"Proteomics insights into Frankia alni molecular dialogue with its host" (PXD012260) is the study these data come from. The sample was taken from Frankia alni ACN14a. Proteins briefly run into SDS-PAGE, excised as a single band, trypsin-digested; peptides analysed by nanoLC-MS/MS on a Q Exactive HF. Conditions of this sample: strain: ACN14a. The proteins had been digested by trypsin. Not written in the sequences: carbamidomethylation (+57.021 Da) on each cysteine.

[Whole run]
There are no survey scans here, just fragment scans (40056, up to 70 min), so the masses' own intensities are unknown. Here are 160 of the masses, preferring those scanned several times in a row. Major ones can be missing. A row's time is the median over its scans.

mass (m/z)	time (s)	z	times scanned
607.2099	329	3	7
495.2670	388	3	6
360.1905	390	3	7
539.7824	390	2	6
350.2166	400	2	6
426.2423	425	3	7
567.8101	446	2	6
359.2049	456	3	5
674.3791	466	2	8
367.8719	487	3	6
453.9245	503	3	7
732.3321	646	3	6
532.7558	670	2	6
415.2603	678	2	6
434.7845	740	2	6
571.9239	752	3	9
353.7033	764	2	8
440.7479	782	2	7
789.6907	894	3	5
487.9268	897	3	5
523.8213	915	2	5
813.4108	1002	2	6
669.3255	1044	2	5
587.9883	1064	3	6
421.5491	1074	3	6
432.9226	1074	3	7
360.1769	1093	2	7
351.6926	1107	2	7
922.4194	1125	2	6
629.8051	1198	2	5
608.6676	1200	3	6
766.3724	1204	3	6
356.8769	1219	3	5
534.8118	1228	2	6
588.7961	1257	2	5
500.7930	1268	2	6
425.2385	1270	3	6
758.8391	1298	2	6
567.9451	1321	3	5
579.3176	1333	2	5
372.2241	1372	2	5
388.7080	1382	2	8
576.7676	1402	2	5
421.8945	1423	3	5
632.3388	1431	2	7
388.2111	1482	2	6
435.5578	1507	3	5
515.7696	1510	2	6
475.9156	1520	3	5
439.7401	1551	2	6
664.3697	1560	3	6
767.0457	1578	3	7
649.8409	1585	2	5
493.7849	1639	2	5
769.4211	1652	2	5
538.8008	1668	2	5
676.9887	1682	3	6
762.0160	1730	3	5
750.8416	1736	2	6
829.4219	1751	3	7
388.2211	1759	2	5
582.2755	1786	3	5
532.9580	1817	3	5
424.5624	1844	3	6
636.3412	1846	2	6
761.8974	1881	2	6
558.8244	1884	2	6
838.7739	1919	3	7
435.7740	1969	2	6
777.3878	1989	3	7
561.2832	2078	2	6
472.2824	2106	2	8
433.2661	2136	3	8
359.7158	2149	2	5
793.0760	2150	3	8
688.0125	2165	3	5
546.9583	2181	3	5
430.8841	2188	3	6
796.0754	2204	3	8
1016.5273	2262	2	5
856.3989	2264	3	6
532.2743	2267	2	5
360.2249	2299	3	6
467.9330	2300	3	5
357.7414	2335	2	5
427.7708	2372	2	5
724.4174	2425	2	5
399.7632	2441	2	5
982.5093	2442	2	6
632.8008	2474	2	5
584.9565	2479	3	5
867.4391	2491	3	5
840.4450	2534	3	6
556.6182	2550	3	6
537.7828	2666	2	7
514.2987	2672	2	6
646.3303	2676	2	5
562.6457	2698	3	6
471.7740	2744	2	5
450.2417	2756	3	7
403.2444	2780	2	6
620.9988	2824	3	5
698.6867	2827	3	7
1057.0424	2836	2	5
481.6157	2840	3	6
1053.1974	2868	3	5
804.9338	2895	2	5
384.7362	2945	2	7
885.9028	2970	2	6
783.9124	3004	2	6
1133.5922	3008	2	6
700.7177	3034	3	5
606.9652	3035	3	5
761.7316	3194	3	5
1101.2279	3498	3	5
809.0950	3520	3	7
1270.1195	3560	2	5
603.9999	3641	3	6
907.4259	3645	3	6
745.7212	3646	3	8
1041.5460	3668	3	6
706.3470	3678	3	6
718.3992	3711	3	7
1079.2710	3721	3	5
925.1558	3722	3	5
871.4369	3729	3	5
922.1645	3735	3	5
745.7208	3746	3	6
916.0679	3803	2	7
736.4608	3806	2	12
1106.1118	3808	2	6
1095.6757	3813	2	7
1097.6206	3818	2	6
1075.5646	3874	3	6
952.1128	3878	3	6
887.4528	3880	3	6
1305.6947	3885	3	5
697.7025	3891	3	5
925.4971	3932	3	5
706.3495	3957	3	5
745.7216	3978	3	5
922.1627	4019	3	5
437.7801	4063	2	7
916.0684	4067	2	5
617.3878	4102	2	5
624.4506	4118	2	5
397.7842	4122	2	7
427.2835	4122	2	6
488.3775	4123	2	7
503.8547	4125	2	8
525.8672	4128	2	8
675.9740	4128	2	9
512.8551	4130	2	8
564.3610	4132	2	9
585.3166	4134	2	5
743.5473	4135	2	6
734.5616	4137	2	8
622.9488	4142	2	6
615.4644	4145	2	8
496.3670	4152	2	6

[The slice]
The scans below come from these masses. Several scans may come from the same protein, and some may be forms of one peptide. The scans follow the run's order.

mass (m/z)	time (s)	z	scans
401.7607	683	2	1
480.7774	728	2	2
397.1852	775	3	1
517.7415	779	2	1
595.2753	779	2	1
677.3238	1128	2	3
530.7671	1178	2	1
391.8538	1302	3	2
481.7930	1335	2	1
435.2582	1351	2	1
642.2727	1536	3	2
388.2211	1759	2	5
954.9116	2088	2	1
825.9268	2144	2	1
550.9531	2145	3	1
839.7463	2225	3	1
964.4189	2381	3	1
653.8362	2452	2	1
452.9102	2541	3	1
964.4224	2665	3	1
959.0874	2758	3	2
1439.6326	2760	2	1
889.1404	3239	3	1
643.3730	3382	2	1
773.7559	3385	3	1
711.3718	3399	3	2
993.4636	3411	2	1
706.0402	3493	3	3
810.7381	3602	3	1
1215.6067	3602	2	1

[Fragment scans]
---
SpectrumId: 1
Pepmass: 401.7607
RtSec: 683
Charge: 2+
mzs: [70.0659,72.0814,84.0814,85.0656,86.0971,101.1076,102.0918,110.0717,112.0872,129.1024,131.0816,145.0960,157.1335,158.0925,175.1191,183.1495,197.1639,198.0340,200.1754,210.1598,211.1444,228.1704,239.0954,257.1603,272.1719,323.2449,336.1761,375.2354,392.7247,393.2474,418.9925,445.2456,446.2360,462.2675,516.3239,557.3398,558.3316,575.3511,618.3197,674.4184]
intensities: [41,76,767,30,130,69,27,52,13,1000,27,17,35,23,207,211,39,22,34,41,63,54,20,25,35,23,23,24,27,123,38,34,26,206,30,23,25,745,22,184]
Assignment: KVLSTVR
P(correct): 0.99
What each peak is: 72.0814 V immonium, 84.0814 K-NH3 immonium, 86.0971 L/I immonium, 101.1076 a1, 112.0872 R-NH3 immonium, 158.0925 y1-NH3, 175.1191 y1, 200.1754 a2, 210.1598 b2-H2O, 211.1444 b2-NH3, 228.1704 b2, 257.1603 y2-NH3, 323.2449 b3-H2O, 375.2354 y3, 393.2474 prec-NH3²⁺, 445.2456 y4-NH3, 462.2675 y4, 557.3398 y5-H2O, 575.3511 y5, 674.4184 y6

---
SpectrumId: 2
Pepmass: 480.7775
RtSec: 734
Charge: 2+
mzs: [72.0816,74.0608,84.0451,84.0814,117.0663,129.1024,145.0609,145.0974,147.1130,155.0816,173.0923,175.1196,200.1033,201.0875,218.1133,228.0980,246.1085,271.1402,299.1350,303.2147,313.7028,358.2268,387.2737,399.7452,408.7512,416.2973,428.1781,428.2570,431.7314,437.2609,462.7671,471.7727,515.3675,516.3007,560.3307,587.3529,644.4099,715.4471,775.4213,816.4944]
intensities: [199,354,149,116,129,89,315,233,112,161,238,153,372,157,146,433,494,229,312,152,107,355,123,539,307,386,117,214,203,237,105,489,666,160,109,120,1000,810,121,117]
Assignment: SGTAEVLRK
P(correct): 0.99
What each peak is: 72.0816 V immonium, 74.0608 T immonium, 84.0451 E-H2O immonium, 84.0814 K-NH3 immonium, 117.0663 a2, 129.1024 y1-H2O, 145.0609 b2, 145.0974 int. TA-CO, 147.1130 y1, 155.0816 int. TA-H2O, 173.0923 int. TA, 201.0875 int. AE, 218.1133 a3, 228.0980 b3-H2O, 246.1085 b3, 299.1350 b4-H2O, 303.2147 y2, 313.7028 y5-H2O²⁺, 358.2268 y6²⁺, 399.7452 y7-H2O²⁺, 408.7512 y7²⁺, 416.2973 y3, 428.1781 b5-H2O, 428.2570 y8-H2O²⁺, 437.2609 y8²⁺, 471.7727 prec-H2O²⁺, 515.3675 y4, 644.4099 y5, 715.4471 y6, 816.4944 y7

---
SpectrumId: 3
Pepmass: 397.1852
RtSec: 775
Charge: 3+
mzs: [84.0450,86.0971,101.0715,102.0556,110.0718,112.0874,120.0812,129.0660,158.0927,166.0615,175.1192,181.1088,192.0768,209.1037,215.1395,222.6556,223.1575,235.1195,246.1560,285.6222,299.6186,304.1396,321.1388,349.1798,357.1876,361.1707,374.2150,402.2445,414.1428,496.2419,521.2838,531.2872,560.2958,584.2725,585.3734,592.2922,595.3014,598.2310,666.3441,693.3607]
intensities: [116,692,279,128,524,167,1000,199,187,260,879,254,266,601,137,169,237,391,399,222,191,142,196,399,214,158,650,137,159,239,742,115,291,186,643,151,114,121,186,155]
Assignment: SPHM(ox)EAFQAR
P(correct): 0.99
What each peak is: 84.0450 E-H2O immonium, 101.0715 Q immonium, 102.0556 E immonium, 110.0718 H immonium, 112.0874 R-NH3 immonium, 120.0812 F immonium, 158.0927 y1-NH3, 175.1192 y1, 235.1195 int. PH, 246.1560 y2, 299.6186 b5²⁺, 304.1396 b3-H2O, 357.1876 y3-NH3, 374.2150 y3, 414.1428 int. HM(ox)E, 521.2838 y4, 598.2310 b5

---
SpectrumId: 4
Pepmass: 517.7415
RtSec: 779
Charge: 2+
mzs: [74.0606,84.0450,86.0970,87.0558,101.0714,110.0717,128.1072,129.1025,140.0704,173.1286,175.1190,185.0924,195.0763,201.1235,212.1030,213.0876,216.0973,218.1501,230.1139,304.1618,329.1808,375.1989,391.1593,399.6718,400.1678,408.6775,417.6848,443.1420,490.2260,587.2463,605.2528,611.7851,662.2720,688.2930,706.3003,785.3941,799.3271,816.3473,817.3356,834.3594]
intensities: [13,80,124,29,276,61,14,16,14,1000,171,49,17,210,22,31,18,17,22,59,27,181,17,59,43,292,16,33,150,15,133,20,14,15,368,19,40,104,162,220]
Assignment: SLQTDDAER
P(correct): 0.99
What each peak is: 74.0606 T immonium, 84.0450 E-H2O immonium, 86.0970 L/I immonium, 101.0714 Q immonium, 173.1286 a2, 175.1190 y1, 201.1235 b2, 212.1030 int. QT-H2O, 230.1139 int. QT, 304.1618 y2, 329.1808 b3, 375.1989 y3, 408.6775 y7-H2O²⁺, 417.6848 y7²⁺, 490.2260 y4, 587.2463 y5-H2O, 605.2528 y5, 688.2930 y6-H2O, 706.3003 y6, 816.3473 y7-H2O, 817.3356 y7-NH3, 834.3594 y7

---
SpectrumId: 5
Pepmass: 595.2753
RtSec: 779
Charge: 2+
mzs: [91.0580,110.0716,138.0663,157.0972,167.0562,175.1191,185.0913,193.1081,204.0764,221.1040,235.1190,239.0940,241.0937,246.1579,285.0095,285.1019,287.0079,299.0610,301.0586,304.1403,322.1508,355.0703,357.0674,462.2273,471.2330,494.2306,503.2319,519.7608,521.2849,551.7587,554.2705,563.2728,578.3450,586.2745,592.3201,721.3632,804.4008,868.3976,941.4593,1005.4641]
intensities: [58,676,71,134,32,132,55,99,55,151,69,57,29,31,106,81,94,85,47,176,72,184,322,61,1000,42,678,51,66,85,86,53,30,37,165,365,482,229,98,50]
The same neutral mass as scan 3, in a different charge state and at about the same time. Shared peaks include that scan's y1, y2 and y4.
Assignment: SPHM(ox)EAFQAR
P(correct): 0.99
What each peak is: 110.0716 H immonium, 157.0972 a2, 175.1191 y1, 185.0913 b2, 235.1190 int. PH, 246.1579 y2, 285.1019 int. HM(ox), 304.1403 b3-H2O, 322.1508 b3, 471.2330 y8-CH4SO²⁺, 494.2306 y8-H2O²⁺, 503.2319 y8²⁺, 519.7608 y9-CH4SO²⁺, 521.2849 y4, 551.7587 y9²⁺, 563.2728 prec-CH4SO²⁺, 586.2745 prec-H2O²⁺, 592.3201 y5, 721.3632 y6, 804.4008 y7-CH4SO, 868.3976 y7, 941.4593 y8-CH4SO, 1005.4641 y8

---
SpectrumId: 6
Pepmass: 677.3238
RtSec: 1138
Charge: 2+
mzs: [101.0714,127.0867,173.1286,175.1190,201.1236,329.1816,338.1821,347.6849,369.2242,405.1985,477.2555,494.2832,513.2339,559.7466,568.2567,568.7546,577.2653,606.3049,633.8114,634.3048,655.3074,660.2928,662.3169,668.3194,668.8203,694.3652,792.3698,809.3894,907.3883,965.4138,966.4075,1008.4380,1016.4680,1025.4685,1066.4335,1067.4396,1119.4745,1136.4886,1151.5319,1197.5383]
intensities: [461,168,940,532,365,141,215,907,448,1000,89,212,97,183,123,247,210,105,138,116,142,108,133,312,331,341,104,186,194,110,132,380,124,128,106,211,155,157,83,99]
Against scan 4, this peptide measures about 319.16 Da heavier. Shared peaks include that scan's b2, b3 and y1. Moved by the same mass, divided by the ion's charge: scan 4's y3 to 694.3652 (y5 here), y4 to 809.3894 (y6 here), y6 to 1025.4685 (y8 here), y7²⁺ to 577.2653 (y9²⁺ here).
Assignment: SLQTDDAERYR
P(correct): 0.99
What each peak is: 101.0714 Q immonium, 173.1286 a2, 175.1190 y1, 201.1236 b2, 329.1816 b3, 338.1821 y2, 347.6849 y5²⁺, 405.1985 y6²⁺, 477.2555 y3-NH3, 494.2832 y3, 513.2339 y8²⁺, 568.2567 y9-H2O²⁺, 568.7546 y9-NH3²⁺, 577.2653 y9²⁺, 606.3049 y4-NH3, 633.8114 y10²⁺, 668.3194 prec-H2O²⁺, 668.8203 prec-H2O²⁺ isotope, 694.3652 y5, 792.3698 y6-NH3, 809.3894 y6, 907.3883 y7-NH3, 1008.4380 y8-NH3, 1016.4680 b9, 1025.4685 y8, 1136.4886 y9-NH3

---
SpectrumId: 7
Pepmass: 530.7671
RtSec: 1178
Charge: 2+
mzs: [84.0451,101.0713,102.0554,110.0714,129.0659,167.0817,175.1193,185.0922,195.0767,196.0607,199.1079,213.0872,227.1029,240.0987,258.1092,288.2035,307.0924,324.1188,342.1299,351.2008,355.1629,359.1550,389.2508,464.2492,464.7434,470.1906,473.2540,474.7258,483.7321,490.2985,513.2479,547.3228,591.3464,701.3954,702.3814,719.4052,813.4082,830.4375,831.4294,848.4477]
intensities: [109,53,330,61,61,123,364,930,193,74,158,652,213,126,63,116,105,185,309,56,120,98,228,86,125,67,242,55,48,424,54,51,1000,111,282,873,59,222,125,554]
Assignment: DPEQTTTLR
P(correct): 0.99
What each peak is: 84.0451 E-H2O immonium, 101.0713 Q immonium, 102.0554 E immonium, 175.1193 y1, 185.0922 a2, 195.0767 b2-H2O, 199.1079 int. PE-CO, 213.0872 b2, 227.1029 int. PE, 240.0987 int. EQ-H2O, 258.1092 int. EQ, 288.2035 y2, 324.1188 b3-H2O, 342.1299 b3, 351.2008 y6-H2O²⁺, 355.1629 int. PEQ, 359.1550 int. EQT, 389.2508 y3, 464.2492 y8-H2O²⁺, 464.7434 y8-NH3²⁺, 470.1906 b4, 473.2540 y8²⁺, 490.2985 y4, 591.3464 y5, 701.3954 y6-H2O, 702.3814 y6-NH3, 719.4052 y6, 830.4375 y7-H2O, 848.4477 y7

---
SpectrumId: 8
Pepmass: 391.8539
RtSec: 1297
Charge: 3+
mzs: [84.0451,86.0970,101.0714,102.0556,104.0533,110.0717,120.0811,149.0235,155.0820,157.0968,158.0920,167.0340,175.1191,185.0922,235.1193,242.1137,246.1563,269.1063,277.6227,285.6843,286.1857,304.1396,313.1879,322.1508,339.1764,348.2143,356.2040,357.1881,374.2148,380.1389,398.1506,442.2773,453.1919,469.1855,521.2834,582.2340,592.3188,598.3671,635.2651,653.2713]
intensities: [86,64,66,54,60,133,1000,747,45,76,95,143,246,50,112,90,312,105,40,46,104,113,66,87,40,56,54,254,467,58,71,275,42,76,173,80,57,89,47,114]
Against scan 3, this peptide measures about 15.99 Da lighter. Shared peaks include that scan's y1, y2, y3 and y4. Shifted by that mass: scan 3's b5 to 582.2340.
Assignment: SPHMEAFQAR
P(correct): 0.99
What each peak is: 84.0451 E-H2O immonium, 101.0714 Q immonium, 102.0556 E immonium, 104.0533 M immonium, 110.0717 H immonium, 120.0811 F immonium, 157.0968 a2, 158.0920 y1-NH3, 175.1191 y1, 185.0922 b2, 235.1193 int. PH, 246.1563 y2, 269.1063 int. HM, 304.1396 b3-H2O, 322.1508 b3, 356.2040 y3-H2O, 357.1881 y3-NH3, 374.2148 y3, 380.1389 int. HME-H2O, 398.1506 int. HME, 453.1919 b4, 469.1855 int. HMEA, 521.2834 y4, 582.2340 b5, 592.3188 y5, 635.2651 b6-H2O, 653.2713 b6

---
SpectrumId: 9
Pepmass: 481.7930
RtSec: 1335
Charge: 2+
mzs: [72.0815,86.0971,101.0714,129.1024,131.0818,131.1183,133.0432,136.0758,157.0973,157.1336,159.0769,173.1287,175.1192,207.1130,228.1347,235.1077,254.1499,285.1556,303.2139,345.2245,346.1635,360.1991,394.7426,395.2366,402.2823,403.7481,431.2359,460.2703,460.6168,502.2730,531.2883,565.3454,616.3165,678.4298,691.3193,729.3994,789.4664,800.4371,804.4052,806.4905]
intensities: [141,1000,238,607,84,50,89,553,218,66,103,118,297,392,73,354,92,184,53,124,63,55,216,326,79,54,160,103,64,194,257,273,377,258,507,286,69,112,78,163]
Assignment: GVQLYVKR
P(correct): 0.99
What each peak is: 72.0815 V immonium, 86.0971 L/I immonium, 101.0714 Q immonium, 129.1024 a2, 136.0758 Y immonium, 157.0973 b2, 175.1192 y1, 228.1347 int. VQ, 285.1556 b3, 303.2139 y2, 395.2366 y6-NH3²⁺, 402.2823 y3, 403.7481 y6²⁺, 565.3454 y4, 678.4298 y5, 789.4664 y6-NH3, 806.4905 y6
Likely co-fragmented peptide: YALNAANAR, 2+, precursor 482.25. Ions: 235.1077 b2, 360.1991 y3, 431.2359 y4, 502.2730 y5, 616.3165 y6, 729.3994 y7, 800.4371 y8

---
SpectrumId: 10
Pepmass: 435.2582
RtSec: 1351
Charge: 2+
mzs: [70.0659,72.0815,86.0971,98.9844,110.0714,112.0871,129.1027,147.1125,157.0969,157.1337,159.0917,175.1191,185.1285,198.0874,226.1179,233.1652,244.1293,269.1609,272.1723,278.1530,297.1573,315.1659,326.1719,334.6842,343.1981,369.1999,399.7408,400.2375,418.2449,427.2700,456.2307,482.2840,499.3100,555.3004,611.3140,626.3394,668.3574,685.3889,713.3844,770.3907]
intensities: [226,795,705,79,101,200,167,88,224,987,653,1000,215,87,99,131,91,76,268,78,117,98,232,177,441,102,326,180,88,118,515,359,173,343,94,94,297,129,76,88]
Assignment: ALWARPR
P(correct): 0.99
What each peak is: 70.0659 P immonium, 86.0971 L/I immonium, 112.0871 R-NH3 immonium, 157.1337 a2, 159.0917 W immonium, 175.1191 y1, 185.1285 b2, 272.1723 y2, 334.6842 y5-NH3²⁺, 343.1981 y5²⁺, 399.7408 y6²⁺, 482.2840 y4-NH3, 499.3100 y4, 668.3574 y5-NH3, 685.3889 y5

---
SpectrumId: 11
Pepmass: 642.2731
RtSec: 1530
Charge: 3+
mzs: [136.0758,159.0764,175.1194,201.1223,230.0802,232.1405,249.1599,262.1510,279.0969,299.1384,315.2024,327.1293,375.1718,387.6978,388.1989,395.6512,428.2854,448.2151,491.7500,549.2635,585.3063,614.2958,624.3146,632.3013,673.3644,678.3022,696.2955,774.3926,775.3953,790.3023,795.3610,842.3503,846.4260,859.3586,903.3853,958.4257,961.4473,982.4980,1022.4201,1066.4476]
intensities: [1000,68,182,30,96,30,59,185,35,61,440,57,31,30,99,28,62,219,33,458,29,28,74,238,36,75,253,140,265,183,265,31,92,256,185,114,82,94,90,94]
Assignment: MKDGQDDIYYM(ox)TGESR
P(correct): 0.99
What each peak is: 136.0758 Y immonium, 159.0764 int. TG, 175.1194 y1, 262.1510 y2, 375.1718 b3, 395.6512 b7²⁺, 448.2151 y4, 549.2635 y5, 632.3013 y6-CH4SO, 696.2955 y6, 790.3023 b7, 795.3610 y7-CH4SO, 859.3586 y7, 903.3853 b8, 958.4257 y8-CH4SO, 1022.4201 y8, 1066.4476 b9

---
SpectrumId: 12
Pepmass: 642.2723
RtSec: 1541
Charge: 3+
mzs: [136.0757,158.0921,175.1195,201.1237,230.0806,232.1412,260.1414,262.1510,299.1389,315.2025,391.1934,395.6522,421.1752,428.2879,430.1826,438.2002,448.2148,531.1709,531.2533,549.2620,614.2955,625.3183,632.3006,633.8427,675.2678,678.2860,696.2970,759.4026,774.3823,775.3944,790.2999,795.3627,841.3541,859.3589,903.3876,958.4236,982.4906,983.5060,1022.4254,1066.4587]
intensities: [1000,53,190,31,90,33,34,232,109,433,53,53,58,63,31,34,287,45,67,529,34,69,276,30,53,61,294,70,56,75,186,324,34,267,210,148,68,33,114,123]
The same precursor as scan 11 and at about the same time. The peaks in common include that scan's b9, y1, y2, y4, y5, y6, y7 and y8.
Assignment: MKDGQDDIYYM(ox)TGESR
P(correct): 0.99
What each peak is: 136.0757 Y immonium, 158.0921 y1-NH3, 175.1195 y1, 260.1414 b2, 262.1510 y2, 391.1934 y3, 395.6522 b7²⁺, 421.1752 y7-H2O²⁺, 430.1826 y7²⁺, 448.2148 y4, 531.2533 y5-H2O, 549.2620 y5, 632.3006 y6-CH4SO, 675.2678 b6, 678.2860 y6-H2O, 696.2970 y6, 790.2999 b7, 795.3627 y7-CH4SO, 841.3541 y7-H2O, 859.3589 y7, 903.3876 b8, 958.4236 y8-CH4SO, 1022.4254 y8, 1066.4587 b9

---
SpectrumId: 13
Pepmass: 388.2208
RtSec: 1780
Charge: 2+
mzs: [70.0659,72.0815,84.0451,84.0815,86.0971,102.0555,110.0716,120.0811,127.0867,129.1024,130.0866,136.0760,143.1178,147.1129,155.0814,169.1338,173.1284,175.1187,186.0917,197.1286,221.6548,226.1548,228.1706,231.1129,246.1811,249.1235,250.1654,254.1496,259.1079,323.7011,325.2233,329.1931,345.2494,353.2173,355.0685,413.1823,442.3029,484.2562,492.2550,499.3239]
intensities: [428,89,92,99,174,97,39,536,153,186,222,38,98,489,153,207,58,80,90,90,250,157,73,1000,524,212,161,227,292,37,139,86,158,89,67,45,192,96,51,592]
Assignment: EFGPVVK
P(correct): 0.99
What each peak is: 70.0659 P immonium, 72.0815 V immonium, 84.0451 E-H2O immonium, 84.0815 K-NH3 immonium, 102.0555 a1, 120.0811 F immonium, 127.0867 int. GP-CO, 129.1024 y1-H2O, 130.0866 y1-NH3, 147.1129 y1, 155.0814 int. GP, 169.1338 int. PV-CO, 197.1286 int. PV, 221.6548 y4²⁺, 228.1706 y2-H2O, 246.1811 y2, 249.1235 a2, 250.1654 y5²⁺, 254.1496 int. GPV, 259.1079 b2-H2O, 323.7011 y6²⁺, 345.2494 y3, 353.2173 int. GPVV, 413.1823 b4-H2O, 442.3029 y4, 499.3239 y5

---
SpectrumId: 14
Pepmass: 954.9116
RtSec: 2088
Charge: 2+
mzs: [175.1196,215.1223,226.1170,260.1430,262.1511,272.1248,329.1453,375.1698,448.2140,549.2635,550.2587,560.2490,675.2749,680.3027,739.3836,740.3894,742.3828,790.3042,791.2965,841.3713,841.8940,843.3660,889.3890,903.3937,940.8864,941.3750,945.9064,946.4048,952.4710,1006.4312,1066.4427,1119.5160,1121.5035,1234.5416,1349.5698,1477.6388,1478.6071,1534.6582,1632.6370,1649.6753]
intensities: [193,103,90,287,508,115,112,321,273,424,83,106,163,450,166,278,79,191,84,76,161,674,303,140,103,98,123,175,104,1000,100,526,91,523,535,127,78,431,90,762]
Relative to scan 12, the neutral mass is about 15.99 Da lighter. The peaks in common include that scan's b6, b7, b8, b9, y1, y2, y4 and y5. Shifted by that mass: that scan's y6 to 680.3027, y7 to 843.3660, y8 to 1006.4312.
Assignment: MKDGQDDIYYMTGESR
P(correct): 0.99
What each peak is: 175.1196 y1, 260.1430 b2, 262.1511 y2, 375.1698 b3, 448.2140 y4, 549.2635 y5, 560.2490 b5, 675.2749 b6, 680.3027 y6, 790.3042 b7, 843.3660 y7, 889.3890 y15²⁺, 903.3937 b8, 945.9064 prec-H2O²⁺, 946.4048 prec-NH3²⁺, 1006.4312 y8, 1066.4427 b9, 1119.5160 y9, 1234.5416 y10, 1349.5698 y11, 1477.6388 y12, 1534.6582 y13, 1632.6370 y14-NH3, 1649.6753 y14

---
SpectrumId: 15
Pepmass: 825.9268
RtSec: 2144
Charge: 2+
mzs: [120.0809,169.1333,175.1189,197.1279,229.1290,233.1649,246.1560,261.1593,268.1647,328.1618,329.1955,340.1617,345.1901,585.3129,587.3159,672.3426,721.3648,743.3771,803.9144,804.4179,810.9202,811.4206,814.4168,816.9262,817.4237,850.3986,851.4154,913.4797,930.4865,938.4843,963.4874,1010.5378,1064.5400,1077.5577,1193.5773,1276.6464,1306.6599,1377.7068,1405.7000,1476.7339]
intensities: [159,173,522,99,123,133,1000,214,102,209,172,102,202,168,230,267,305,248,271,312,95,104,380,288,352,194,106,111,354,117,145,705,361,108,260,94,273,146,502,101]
Assignment: STRIETLEFQAEAR
P(correct): 0.99
What each peak is: 120.0809 F immonium, 175.1189 y1, 229.1290 y2-NH3, 246.1560 y2, 328.1618 b3-NH3, 345.1901 b3, 587.3159 b5, 721.3648 y6, 816.9262 prec-H2O²⁺, 817.4237 prec-NH3²⁺, 850.3986 y7, 930.4865 b8, 963.4874 y8, 1064.5400 y9, 1077.5577 b9, 1193.5773 y10, 1276.6464 b11, 1306.6599 y11, 1377.7068 a12, 1405.7000 b12, 1476.7339 b13

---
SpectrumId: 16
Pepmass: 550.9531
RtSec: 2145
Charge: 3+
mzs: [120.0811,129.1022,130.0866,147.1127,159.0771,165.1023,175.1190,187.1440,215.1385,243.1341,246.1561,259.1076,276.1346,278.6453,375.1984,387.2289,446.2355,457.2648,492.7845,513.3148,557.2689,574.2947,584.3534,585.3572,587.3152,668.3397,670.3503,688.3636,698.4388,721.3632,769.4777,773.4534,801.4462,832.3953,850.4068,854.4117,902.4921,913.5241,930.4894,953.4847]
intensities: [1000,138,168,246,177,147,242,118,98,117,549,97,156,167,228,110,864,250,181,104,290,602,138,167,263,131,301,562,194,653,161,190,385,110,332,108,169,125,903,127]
The same neutral mass as scan 15, at another charge and at about the same time. Shared peaks include scan 15's b5, b8, y1, y2, y6 and y7.
Assignment: STRIETLEFQAEAR
P(correct): 0.99
What each peak is: 120.0811 F immonium, 175.1190 y1, 187.1440 int. TL-CO, 215.1385 int. TL, 243.1341 int. IE, 246.1561 y2, 276.1346 int. FQ, 278.6453 y5-H2O²⁺, 375.1984 y3, 446.2355 y4, 457.2648 int. IETL, 557.2689 y5-NH3, 574.2947 y5, 587.3152 b5, 670.3503 b6-H2O, 688.3636 b6, 721.3632 y6, 773.4534 a7, 801.4462 b7, 832.3953 y7-H2O, 850.4068 y7, 902.4921 a8, 930.4894 b8

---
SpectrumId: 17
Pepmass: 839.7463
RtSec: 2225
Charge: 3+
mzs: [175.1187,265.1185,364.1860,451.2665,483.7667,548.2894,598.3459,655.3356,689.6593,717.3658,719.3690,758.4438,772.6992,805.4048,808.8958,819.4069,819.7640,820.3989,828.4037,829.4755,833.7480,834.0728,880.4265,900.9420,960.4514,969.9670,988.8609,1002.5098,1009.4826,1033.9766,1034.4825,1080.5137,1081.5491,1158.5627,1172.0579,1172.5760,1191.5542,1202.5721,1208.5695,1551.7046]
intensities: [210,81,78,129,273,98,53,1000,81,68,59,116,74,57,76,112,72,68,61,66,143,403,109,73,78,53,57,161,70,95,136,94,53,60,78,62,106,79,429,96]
Assignment: ALWARPRDEVDQAEYHELYR
P(correct): 0.99
What each peak is: 175.1187 y1, 451.2665 y3, 483.7667 b8²⁺, 548.2894 b9²⁺, 598.3459 b5, 655.3356 b11²⁺, 717.3658 y5, 719.3690 b12²⁺, 819.4069 b14²⁺, 833.7480 prec-H2O³⁺, 834.0728 prec-NH3³⁺, 880.4265 y6, 900.9420 b15²⁺, 960.4514 y15²⁺, 1009.4826 y7, 1033.9766 b17²⁺, 1034.4825 b17²⁺ isotope, 1080.5137 y8, 1172.0579 b19²⁺, 1191.5542 y9-NH3, 1208.5695 y9, 1551.7046 y12

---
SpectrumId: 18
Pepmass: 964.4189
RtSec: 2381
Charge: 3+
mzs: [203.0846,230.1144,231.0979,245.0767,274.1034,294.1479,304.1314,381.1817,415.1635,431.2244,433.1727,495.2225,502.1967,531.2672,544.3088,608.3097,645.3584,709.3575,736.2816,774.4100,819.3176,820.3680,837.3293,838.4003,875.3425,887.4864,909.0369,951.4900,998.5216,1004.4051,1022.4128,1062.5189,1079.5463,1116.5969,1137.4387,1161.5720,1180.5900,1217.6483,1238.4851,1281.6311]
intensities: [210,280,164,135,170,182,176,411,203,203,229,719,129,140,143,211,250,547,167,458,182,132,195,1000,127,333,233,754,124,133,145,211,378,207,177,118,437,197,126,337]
Assignment: MATESTDTGGADTGDEATTQIETLNSM(ox)K
P(correct): 0.99
What each peak is: 203.0846 b2, 230.1144 int. TQ, 231.0979 int. TE, 245.0767 int. DE, 274.1034 int. DTG, 294.1479 y2, 304.1314 b3, 381.1817 y3, 415.1635 b4-H2O, 431.2244 y4-CH4SO, 433.1727 b4, 495.2225 y4, 502.1967 b5-H2O, 531.2672 y9-H2O²⁺, 544.3088 y5-CH4SO, 608.3097 y5, 645.3584 y6-CH4SO, 709.3575 y6, 736.2816 b7, 819.3176 b8-H2O, 837.3293 b8, 838.4003 y7, 887.4864 y8-CH4SO, 951.4900 y8, 1004.4051 b11-H2O, 1022.4128 b11, 1062.5189 y9-NH3, 1079.5463 y9, 1116.5969 y10-CH4SO, 1137.4387 b12, 1180.5900 y10, 1238.4851 b13, 1281.6311 y11

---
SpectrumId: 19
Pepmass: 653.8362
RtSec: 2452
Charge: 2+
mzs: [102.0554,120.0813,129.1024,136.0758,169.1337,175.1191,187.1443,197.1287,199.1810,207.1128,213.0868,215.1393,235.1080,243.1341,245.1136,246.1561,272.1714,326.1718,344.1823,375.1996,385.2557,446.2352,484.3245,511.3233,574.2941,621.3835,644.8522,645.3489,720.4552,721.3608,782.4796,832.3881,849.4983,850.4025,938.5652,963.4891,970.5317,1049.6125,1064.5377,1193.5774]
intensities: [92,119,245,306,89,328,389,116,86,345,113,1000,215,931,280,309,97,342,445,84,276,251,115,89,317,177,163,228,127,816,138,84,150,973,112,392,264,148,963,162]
Compared with scan 16, this peptide measures about 344.18 Da lighter. Shared peaks include that scan's y1, y2, y3, y4, y5, y6 and y7. Shifted by that mass: scan 16's b5 to 243.1341 (b2 here), b6 to 344.1823 (b3 here).
Assignment: IETLEFQAEAR
P(correct): 0.99
What each peak is: 102.0554 E immonium, 120.0813 F immonium, 175.1191 y1, 215.1393 a2, 243.1341 b2, 246.1561 y2, 326.1718 b3-H2O, 344.1823 b3, 375.1996 y3, 446.2352 y4, 574.2941 y5, 721.3608 y6, 832.3881 y7-H2O, 850.4025 y7, 963.4891 y8, 1064.5377 y9, 1193.5774 y10

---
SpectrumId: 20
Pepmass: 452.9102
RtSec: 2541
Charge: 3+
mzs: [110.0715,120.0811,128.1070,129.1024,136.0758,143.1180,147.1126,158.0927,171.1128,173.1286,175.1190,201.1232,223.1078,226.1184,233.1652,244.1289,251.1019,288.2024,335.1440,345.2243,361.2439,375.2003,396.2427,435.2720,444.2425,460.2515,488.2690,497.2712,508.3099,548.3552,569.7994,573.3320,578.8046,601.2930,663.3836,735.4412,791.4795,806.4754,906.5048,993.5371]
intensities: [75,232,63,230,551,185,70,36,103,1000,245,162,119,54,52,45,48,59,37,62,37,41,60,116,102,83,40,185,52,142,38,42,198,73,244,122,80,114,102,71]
Assignment: SIYSDKDIFLR
P(correct): 0.99
What each peak is: 120.0811 F immonium, 136.0758 Y immonium, 158.0927 y1-NH3, 173.1286 a2, 175.1190 y1, 201.1232 b2, 223.1078 int. YS-CO, 244.1289 int. DK, 251.1019 int. YS, 288.2024 y2, 396.2427 y6²⁺, 435.2720 y3, 488.2690 y8-H2O²⁺, 497.2712 y8²⁺, 548.3552 y4, 569.7994 y9-H2O²⁺, 578.8046 y9²⁺, 663.3836 y5, 791.4795 y6, 906.5048 y7, 993.5371 y8

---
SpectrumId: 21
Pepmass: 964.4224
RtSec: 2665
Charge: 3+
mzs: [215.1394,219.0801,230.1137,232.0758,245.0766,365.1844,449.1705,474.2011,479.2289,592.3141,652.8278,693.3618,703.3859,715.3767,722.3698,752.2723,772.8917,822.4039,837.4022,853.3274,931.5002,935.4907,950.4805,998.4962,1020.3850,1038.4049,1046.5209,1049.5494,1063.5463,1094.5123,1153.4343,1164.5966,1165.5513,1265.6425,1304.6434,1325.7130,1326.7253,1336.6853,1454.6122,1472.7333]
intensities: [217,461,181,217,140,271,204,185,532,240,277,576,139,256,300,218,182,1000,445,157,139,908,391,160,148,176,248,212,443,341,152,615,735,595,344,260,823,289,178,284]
Assignment: M(ox)ATESTDTGGADTGDEATTQIETLNSMK
P(correct): 0.99
What each peak is: 215.1394 int. TL, 219.0801 b2, 230.1137 int. TQ, 245.0766 int. DE, 365.1844 y3, 449.1705 b4, 479.2289 y4, 592.3141 y5, 693.3618 y6, 752.2723 b7, 822.4039 y7, 853.3274 b8, 935.4907 y8, 1038.4049 b11, 1046.5209 y9-NH3, 1063.5463 y9, 1153.4343 b12, 1164.5966 y10, 1265.6425 y11, 1336.6853 y12

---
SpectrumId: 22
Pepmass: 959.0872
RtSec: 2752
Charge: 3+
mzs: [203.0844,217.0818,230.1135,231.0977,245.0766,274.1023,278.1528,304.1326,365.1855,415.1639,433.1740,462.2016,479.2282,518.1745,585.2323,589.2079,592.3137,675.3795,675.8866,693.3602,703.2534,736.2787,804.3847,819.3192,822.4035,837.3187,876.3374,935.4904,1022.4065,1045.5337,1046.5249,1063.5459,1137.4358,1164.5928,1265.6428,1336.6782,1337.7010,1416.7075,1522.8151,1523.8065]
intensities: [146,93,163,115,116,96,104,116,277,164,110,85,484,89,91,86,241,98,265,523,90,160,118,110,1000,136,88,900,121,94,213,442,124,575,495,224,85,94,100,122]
Relative to scan 18, the neutral mass is about 16.00 Da lighter. The peaks in common include that scan's b2, b3, b4, b7, b11 and b12. Shifted by that mass: that scan's y2 to 278.1528, y3 to 365.1855, y4 to 479.2282, y5 to 592.3137, y6 to 693.3602.
Assignment: MATESTDTGGADTGDEATTQIETLNSMK
P(correct): 0.99
What each peak is: 203.0844 b2, 217.0818 int. ES, 230.1135 int. TQ, 231.0977 int. TE, 245.0766 int. DE, 274.1023 int. DTG, 278.1528 y2, 304.1326 b3, 365.1855 y3, 415.1639 b4-H2O, 433.1740 b4, 462.2016 y4-NH3, 479.2282 y4, 592.3137 y5, 693.3602 y6, 736.2787 b7, 804.3847 y7-H2O, 819.3192 b8-H2O, 822.4035 y7, 876.3374 b9-H2O, 935.4904 y8, 1022.4065 b11, 1045.5337 y9-H2O, 1046.5249 y9-NH3, 1063.5459 y9, 1137.4358 b12, 1164.5928 y10, 1265.6428 y11, 1336.6782 y12

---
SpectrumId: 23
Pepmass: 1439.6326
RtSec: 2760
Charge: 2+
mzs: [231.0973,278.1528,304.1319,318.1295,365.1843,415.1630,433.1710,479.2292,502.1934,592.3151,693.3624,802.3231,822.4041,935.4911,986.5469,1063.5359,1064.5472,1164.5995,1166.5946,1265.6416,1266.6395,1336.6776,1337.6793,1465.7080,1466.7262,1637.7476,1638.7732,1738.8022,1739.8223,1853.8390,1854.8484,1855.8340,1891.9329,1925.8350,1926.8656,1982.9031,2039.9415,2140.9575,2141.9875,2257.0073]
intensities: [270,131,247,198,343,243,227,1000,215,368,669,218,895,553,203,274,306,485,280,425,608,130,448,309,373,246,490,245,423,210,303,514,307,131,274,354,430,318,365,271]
Assignment: MATESTDTGGADTGDEATTQIETLNSMK isolated at M+3
P(correct): 0.99
What each peak is: 231.0973 int. TE, 278.1528 y2, 304.1319 b3, 318.1295 int. TES, 365.1843 y3, 415.1630 b4-H2O, 433.1710 b4, 479.2292 y4, 502.1934 b5-H2O, 592.3151 y5, 693.3624 y6, 822.4041 y7, 935.4911 y8, 1063.5359 y9, 1064.5472 y9 isotope, 1164.5995 y10, 1265.6416 y11, 1266.6395 y11 isotope, 1336.6776 y12, 1337.6793 y12 isotope, 1465.7080 y13, 1637.7476 y15, 1738.8022 y16, 1853.8390 y17, 1854.8484 y17 isotope

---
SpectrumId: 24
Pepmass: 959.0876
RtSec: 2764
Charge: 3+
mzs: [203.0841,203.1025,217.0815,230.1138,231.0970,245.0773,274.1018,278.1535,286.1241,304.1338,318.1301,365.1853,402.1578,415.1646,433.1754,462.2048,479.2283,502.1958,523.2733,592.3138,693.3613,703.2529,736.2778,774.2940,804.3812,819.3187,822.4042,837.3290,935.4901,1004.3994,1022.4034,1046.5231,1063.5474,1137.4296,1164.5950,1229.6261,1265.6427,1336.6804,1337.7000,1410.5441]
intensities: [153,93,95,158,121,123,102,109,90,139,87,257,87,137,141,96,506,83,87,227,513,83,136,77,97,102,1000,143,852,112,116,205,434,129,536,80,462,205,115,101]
Same precursor as scan 22 and at about the same time. The peaks in common include scan 22's y5, y6, y7, y8, y9, y10, y11 and y12.
Assignment: MATESTDTGGADTGDEATTQIETLNSMK
P(correct): 0.99
What each peak is: 203.0841 b2, 203.1025 int. TT, 217.0815 int. ES, 230.1138 int. TQ, 231.0970 int. TE, 245.0773 int. DE, 274.1018 int. DTG, 278.1535 y2, 286.1241 b3-H2O, 304.1338 b3, 318.1301 int. TES, 365.1853 y3, 415.1646 b4-H2O, 433.1754 b4, 462.2048 y4-NH3, 479.2283 y4, 502.1958 b5-H2O, 523.2733 y9-H2O²⁺, 592.3138 y5, 693.3613 y6, 736.2778 b7, 819.3187 b8-H2O, 822.4042 y7, 837.3290 b8, 935.4901 y8, 1004.3994 b11-H2O, 1022.4034 b11, 1046.5231 y9-NH3, 1063.5474 y9, 1137.4296 b12, 1164.5950 y10, 1265.6427 y11, 1336.6804 y12, 1410.5441 b15

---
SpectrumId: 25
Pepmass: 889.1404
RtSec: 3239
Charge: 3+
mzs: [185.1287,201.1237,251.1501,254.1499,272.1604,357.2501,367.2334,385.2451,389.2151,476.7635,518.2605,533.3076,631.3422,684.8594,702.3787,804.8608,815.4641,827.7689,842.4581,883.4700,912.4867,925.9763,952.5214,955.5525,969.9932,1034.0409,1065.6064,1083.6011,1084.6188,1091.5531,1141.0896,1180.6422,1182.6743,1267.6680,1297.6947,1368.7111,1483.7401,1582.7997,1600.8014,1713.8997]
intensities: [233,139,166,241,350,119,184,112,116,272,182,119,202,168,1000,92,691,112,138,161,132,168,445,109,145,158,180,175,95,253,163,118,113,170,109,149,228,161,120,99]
Assignment: LASLVDKDLQVDTSDLHIAIEVDR
P(correct): 0.99
What each peak is: 185.1287 b2, 201.1237 int. SL, 251.1501 int. LH, 254.1499 b3-H2O, 272.1604 b3, 357.2501 a4, 367.2334 b4-H2O, 385.2451 b4, 389.2151 y3, 476.7635 y8²⁺, 518.2605 y4, 533.3076 y9²⁺, 631.3422 y5, 684.8594 y12²⁺, 702.3787 y6, 815.4641 y7, 827.7689 y22³⁺, 842.4581 b8, 883.4700 prec-NH3³⁺, 912.4867 y16²⁺, 925.9763 b17²⁺, 952.5214 y8, 955.5525 b9, 969.9932 y17²⁺, 1034.0409 y18²⁺, 1065.6064 y9, 1083.6011 b10, 1091.5531 y19²⁺, 1141.0896 y20²⁺, 1180.6422 y10, 1182.6743 b11, 1267.6680 y11, 1297.6947 b12, 1368.7111 y12, 1483.7401 y13, 1582.7997 y14, 1600.8014 b15, 1713.8997 b16

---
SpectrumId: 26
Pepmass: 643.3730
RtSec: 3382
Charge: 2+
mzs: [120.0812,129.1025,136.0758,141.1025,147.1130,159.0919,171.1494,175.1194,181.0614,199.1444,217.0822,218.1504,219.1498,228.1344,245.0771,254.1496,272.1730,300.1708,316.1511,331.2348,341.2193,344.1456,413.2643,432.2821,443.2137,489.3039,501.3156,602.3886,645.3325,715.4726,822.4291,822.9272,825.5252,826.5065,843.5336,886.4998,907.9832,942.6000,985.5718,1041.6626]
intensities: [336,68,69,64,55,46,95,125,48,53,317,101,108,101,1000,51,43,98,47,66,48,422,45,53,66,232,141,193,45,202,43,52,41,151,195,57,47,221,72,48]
Assignment: DEVVQLIGTIAK
P(correct): 0.99
What each peak is: 129.1025 y1-H2O, 147.1130 y1, 171.1494 int. VV-CO, 199.1444 int. VV, 217.0822 a2, 218.1504 y2, 228.1344 int. VQ, 245.0771 b2, 316.1511 a3, 331.2348 y3, 341.2193 int. VQL, 344.1456 b3, 413.2643 y8-H2O²⁺, 432.2821 y4, 443.2137 b4, 489.3039 y5, 602.3886 y6, 715.4726 y7, 825.5252 y8-H2O, 826.5065 y8-NH3, 843.5336 y8, 942.6000 y9, 1041.6626 y10

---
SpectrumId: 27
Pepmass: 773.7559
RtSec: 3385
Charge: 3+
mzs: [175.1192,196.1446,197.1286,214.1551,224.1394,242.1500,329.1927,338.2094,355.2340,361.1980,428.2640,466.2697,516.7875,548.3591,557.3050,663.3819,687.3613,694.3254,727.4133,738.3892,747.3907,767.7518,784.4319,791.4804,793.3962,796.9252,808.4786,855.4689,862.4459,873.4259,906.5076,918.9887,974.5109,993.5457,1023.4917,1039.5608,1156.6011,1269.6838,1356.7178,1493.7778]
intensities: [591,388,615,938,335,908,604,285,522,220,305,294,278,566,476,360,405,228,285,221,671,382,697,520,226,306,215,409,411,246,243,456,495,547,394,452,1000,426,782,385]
Against scan 20, this peptide measures about 962.54 Da heavier. The peaks in common include that scan's y1, y4, y5, y6, y7 and y8.
Assignment: QLLQLMVHSIYSDKDIFLR
P(correct): 0.99
What each peak is: 175.1192 y1, 214.1551 a2, 224.1394 b2-H2O, 242.1500 b2, 338.2094 b3-NH3, 355.2340 b3, 466.2697 b4-NH3, 516.7875 b9-H2O²⁺, 548.3591 y4, 663.3819 y5, 727.4133 b6, 738.3892 y12-H2O²⁺, 747.3907 y12²⁺, 767.7518 prec-H2O³⁺, 791.4804 y6, 796.9252 y13²⁺, 808.4786 b7-H2O, 862.4459 y14²⁺, 906.5076 y7, 918.9887 y15²⁺, 974.5109 y16-NH3²⁺, 993.5457 y8, 1039.5608 y17²⁺, 1156.6011 y9, 1269.6838 y10, 1356.7178 y11, 1493.7778 y12

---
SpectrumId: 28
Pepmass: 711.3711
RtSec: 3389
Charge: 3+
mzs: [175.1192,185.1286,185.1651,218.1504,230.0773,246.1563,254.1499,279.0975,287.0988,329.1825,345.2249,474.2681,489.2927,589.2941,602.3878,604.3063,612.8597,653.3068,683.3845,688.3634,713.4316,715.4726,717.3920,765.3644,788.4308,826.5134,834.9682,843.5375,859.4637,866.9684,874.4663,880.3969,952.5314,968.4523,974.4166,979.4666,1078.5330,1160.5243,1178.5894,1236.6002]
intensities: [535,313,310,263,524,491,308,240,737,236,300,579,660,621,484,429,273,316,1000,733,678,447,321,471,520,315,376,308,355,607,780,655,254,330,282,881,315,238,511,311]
Compared with scan 26, the neutral mass is about 846.36 Da heavier. Shared peaks include scan 26's y2, y6, y7 and y8.
Assignment: DNGIGM(ox)SRDEVVQLIGTIAK
P(correct): 0.90
What each peak is: 218.1504 y2, 230.0773 b2, 287.0988 b3, 602.3878 y6, 715.4726 y7, 834.9682 y16-CH4SO²⁺, 843.5375 y8, 866.9684 y16²⁺

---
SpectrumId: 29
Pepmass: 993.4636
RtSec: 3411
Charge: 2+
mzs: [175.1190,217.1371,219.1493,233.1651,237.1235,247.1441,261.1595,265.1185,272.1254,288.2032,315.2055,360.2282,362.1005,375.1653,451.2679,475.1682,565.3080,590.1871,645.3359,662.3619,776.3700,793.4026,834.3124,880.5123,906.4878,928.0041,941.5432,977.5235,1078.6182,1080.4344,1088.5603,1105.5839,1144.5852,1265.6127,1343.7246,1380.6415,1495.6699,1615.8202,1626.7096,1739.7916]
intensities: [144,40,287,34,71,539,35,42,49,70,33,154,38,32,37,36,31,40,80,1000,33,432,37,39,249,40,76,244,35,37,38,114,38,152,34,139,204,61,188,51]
Assignment: VFIMDDCQALMPNYLR
P(correct): 0.99
What each peak is: 175.1190 y1, 219.1493 a2, 233.1651 int. FI-CO, 247.1441 b2, 261.1595 int. FI, 288.2032 y2, 360.2282 b3, 362.1005 int. MDD, 375.1653 int. PNY, 451.2679 y3, 565.3080 y4, 645.3359 y5-NH3, 662.3619 y5, 776.3700 y6-NH3, 793.4026 y6, 906.4878 y7, 977.5235 y8, 1088.5603 y9-NH3, 1105.5839 y9, 1265.6127 y10, 1380.6415 y11, 1495.6699 y12, 1626.7096 y13, 1739.7916 y14

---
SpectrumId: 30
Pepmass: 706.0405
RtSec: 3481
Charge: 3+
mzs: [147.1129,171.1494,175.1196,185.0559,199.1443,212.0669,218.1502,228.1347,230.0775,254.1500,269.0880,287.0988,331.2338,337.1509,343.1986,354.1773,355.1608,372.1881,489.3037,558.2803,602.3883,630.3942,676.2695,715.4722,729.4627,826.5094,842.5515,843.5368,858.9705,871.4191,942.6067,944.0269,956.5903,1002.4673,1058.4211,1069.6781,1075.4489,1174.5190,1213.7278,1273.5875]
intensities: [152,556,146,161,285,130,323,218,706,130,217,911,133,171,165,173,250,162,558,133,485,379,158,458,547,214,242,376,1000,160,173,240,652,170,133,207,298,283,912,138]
Compared with scan 28, the neutral mass is about 15.99 Da lighter. The peaks in common include that scan's b2, b3, y2, y6, y7 and y8. Moved by the same mass, divided by the ion's charge: scan 28's y16²⁺ to 858.9705.
Assignment: DNGIGMSRDEVVQLIGTIAK
P(correct): 0.99
What each peak is: 147.1129 y1, 171.1494 int. VV-CO, 199.1443 int. VV, 212.0669 b2-H2O, 218.1502 y2, 228.1347 int. VQ, 230.0775 b2, 269.0880 b3-H2O, 287.0988 b3, 331.2338 y3, 343.1986 int. GTIA, 489.3037 y5, 602.3883 y6, 715.4722 y7, 826.5094 y8-NH3, 843.5368 y8, 858.9705 y16²⁺, 942.6067 y9, 944.0269 y18²⁺, 1058.4211 b10-NH3, 1075.4489 b10, 1174.5190 b11, 1273.5875 b12

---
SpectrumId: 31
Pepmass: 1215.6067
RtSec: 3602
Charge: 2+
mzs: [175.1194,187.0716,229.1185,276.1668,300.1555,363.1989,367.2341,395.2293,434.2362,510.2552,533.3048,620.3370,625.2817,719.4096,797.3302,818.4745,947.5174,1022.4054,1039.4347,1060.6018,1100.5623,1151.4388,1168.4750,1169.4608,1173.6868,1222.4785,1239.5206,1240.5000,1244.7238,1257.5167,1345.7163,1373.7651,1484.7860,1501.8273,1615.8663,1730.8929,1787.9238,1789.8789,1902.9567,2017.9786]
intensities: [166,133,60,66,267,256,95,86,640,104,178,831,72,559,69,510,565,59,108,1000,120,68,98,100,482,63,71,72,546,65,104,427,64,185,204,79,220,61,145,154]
Assignment: EGLLDDGDNQEAILEVVSVASTR
P(correct): 0.99
What each peak is: 175.1194 y1, 187.0716 b2, 229.1185 int. LD, 276.1668 y2, 300.1555 b3, 363.1989 y3, 395.2293 b4-H2O, 434.2362 y4, 510.2552 b5-H2O, 533.3048 y5, 620.3370 y6, 625.2817 b6-H2O, 719.4096 y7, 797.3302 b8-H2O, 818.4745 y8, 947.5174 y9, 1039.4347 b10-H2O, 1060.6018 y10, 1168.4750 b11-H2O, 1169.4608 b11-NH3, 1173.6868 y11, 1239.5206 b12-H2O, 1240.5000 b12-NH3, 1244.7238 y12, 1257.5167 b12, 1373.7651 y13, 1484.7860 y14-NH3, 1501.8273 y14, 1615.8663 y15, 1730.8929 y16, 1787.9238 y17, 1902.9567 y18, 2017.9786 y19

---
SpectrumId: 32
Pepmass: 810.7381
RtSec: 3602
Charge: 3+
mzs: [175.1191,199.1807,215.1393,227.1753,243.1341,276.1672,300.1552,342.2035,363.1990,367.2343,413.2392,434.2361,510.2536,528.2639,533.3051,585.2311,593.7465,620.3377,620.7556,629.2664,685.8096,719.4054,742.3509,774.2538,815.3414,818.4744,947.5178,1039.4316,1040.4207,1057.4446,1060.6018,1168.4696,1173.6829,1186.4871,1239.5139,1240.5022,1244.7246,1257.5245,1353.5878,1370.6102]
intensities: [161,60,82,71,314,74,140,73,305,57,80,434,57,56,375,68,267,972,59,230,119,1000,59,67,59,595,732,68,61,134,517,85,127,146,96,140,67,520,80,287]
The same neutral mass as scan 31, at another charge and at about the same time. The peaks in common include scan 31's y5, y6, y7, y8, y9, y10, y11 and y12.
Assignment: EGLLDDGDNQEAILEVVSVASTR
P(correct): 0.98
What each peak is: 175.1191 y1, 199.1807 int. LL-CO, 215.1393 int. LE-CO, 227.1753 int. LL, 243.1341 int. LE, 276.1672 y2, 300.1552 b3, 342.2035 int. LLD, 363.1990 y3, 413.2392 b4, 434.2361 y4, 510.2536 b5-H2O, 528.2639 b5, 533.3051 y5, 620.3377 y6, 719.4054 y7, 815.3414 b8, 818.4744 y8, 947.5178 y9, 1039.4316 b10-H2O, 1040.4207 b10-NH3, 1057.4446 b10, 1060.6018 y10, 1168.4696 b11-H2O, 1173.6829 y11, 1186.4871 b11, 1239.5139 b12-H2O, 1240.5022 b12-NH3, 1244.7246 y12, 1257.5245 b12, 1353.5878 b13-NH3, 1370.6102 b13

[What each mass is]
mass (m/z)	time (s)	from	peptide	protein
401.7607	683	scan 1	KVLSTVR	htpG
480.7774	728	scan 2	SGTAEVLRK	htpG
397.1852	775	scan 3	SPHM(ox)EAFQAR	htpG
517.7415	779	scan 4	SLQTDDAER	htpG
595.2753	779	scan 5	SPHM(ox)EAFQAR	htpG
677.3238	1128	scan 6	SLQTDDAERYR	htpG
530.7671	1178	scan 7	DPEQTTTLR	htpG
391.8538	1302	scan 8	SPHMEAFQAR	htpG
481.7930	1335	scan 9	GVQLYVKR	htpG
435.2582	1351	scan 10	ALWARPR	htpG
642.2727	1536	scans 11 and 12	MKDGQDDIYYM(ox)TGESR	htpG
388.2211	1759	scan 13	EFGPVVK	htpG
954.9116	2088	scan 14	MKDGQDDIYYMTGESR	htpG
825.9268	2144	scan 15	STRIETLEFQAEAR	htpG
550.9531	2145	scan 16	STRIETLEFQAEAR	htpG
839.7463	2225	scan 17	ALWARPRDEVDQAEYHELYR	htpG
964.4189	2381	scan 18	MATESTDTGGADTGDEATTQIETLNSM(ox)K	htpG
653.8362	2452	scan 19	IETLEFQAEAR	htpG
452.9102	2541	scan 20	SIYSDKDIFLR	htpG
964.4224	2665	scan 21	M(ox)ATESTDTGGADTGDEATTQIETLNSMK	htpG
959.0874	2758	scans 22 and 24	MATESTDTGGADTGDEATTQIETLNSMK	htpG
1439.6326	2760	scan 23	MATESTDTGGADTGDEATTQIETLNSMK isolated at M+3	htpG
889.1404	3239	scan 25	LASLVDKDLQVDTSDLHIAIEVDR	htpG
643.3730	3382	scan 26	DEVVQLIGTIAK	htpG
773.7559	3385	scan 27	QLLQLMVHSIYSDKDIFLR	htpG
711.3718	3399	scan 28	DNGIGM(ox)SRDEVVQLIGTIAK	htpG
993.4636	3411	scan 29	VFIMDDCQALMPNYLR	htpG
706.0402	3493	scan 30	DNGIGMSRDEVVQLIGTIAK	htpG
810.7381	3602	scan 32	EGLLDDGDNQEAILEVVSVASTR	htpG
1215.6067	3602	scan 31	EGLLDDGDNQEAILEVVSVASTR	htpG

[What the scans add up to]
- Scans 1, 2, 3, 4, 5, 6, 7, 8, 9, 10, 11, 12, 13, 14, 15, 16, 17, 18, 19, 20, 21, 22, 23, 24, 25, 26, 27, 28, 29, 30, 31 and 32: 21 peptides of Chaperone protein HtpG (htpG, Q0RIP0). These scans cover residues 6-38, 53-76, 85-113, 220-267, 312-335, 371-388, 393-431, 437-452 and 458-467 of its 647 residues.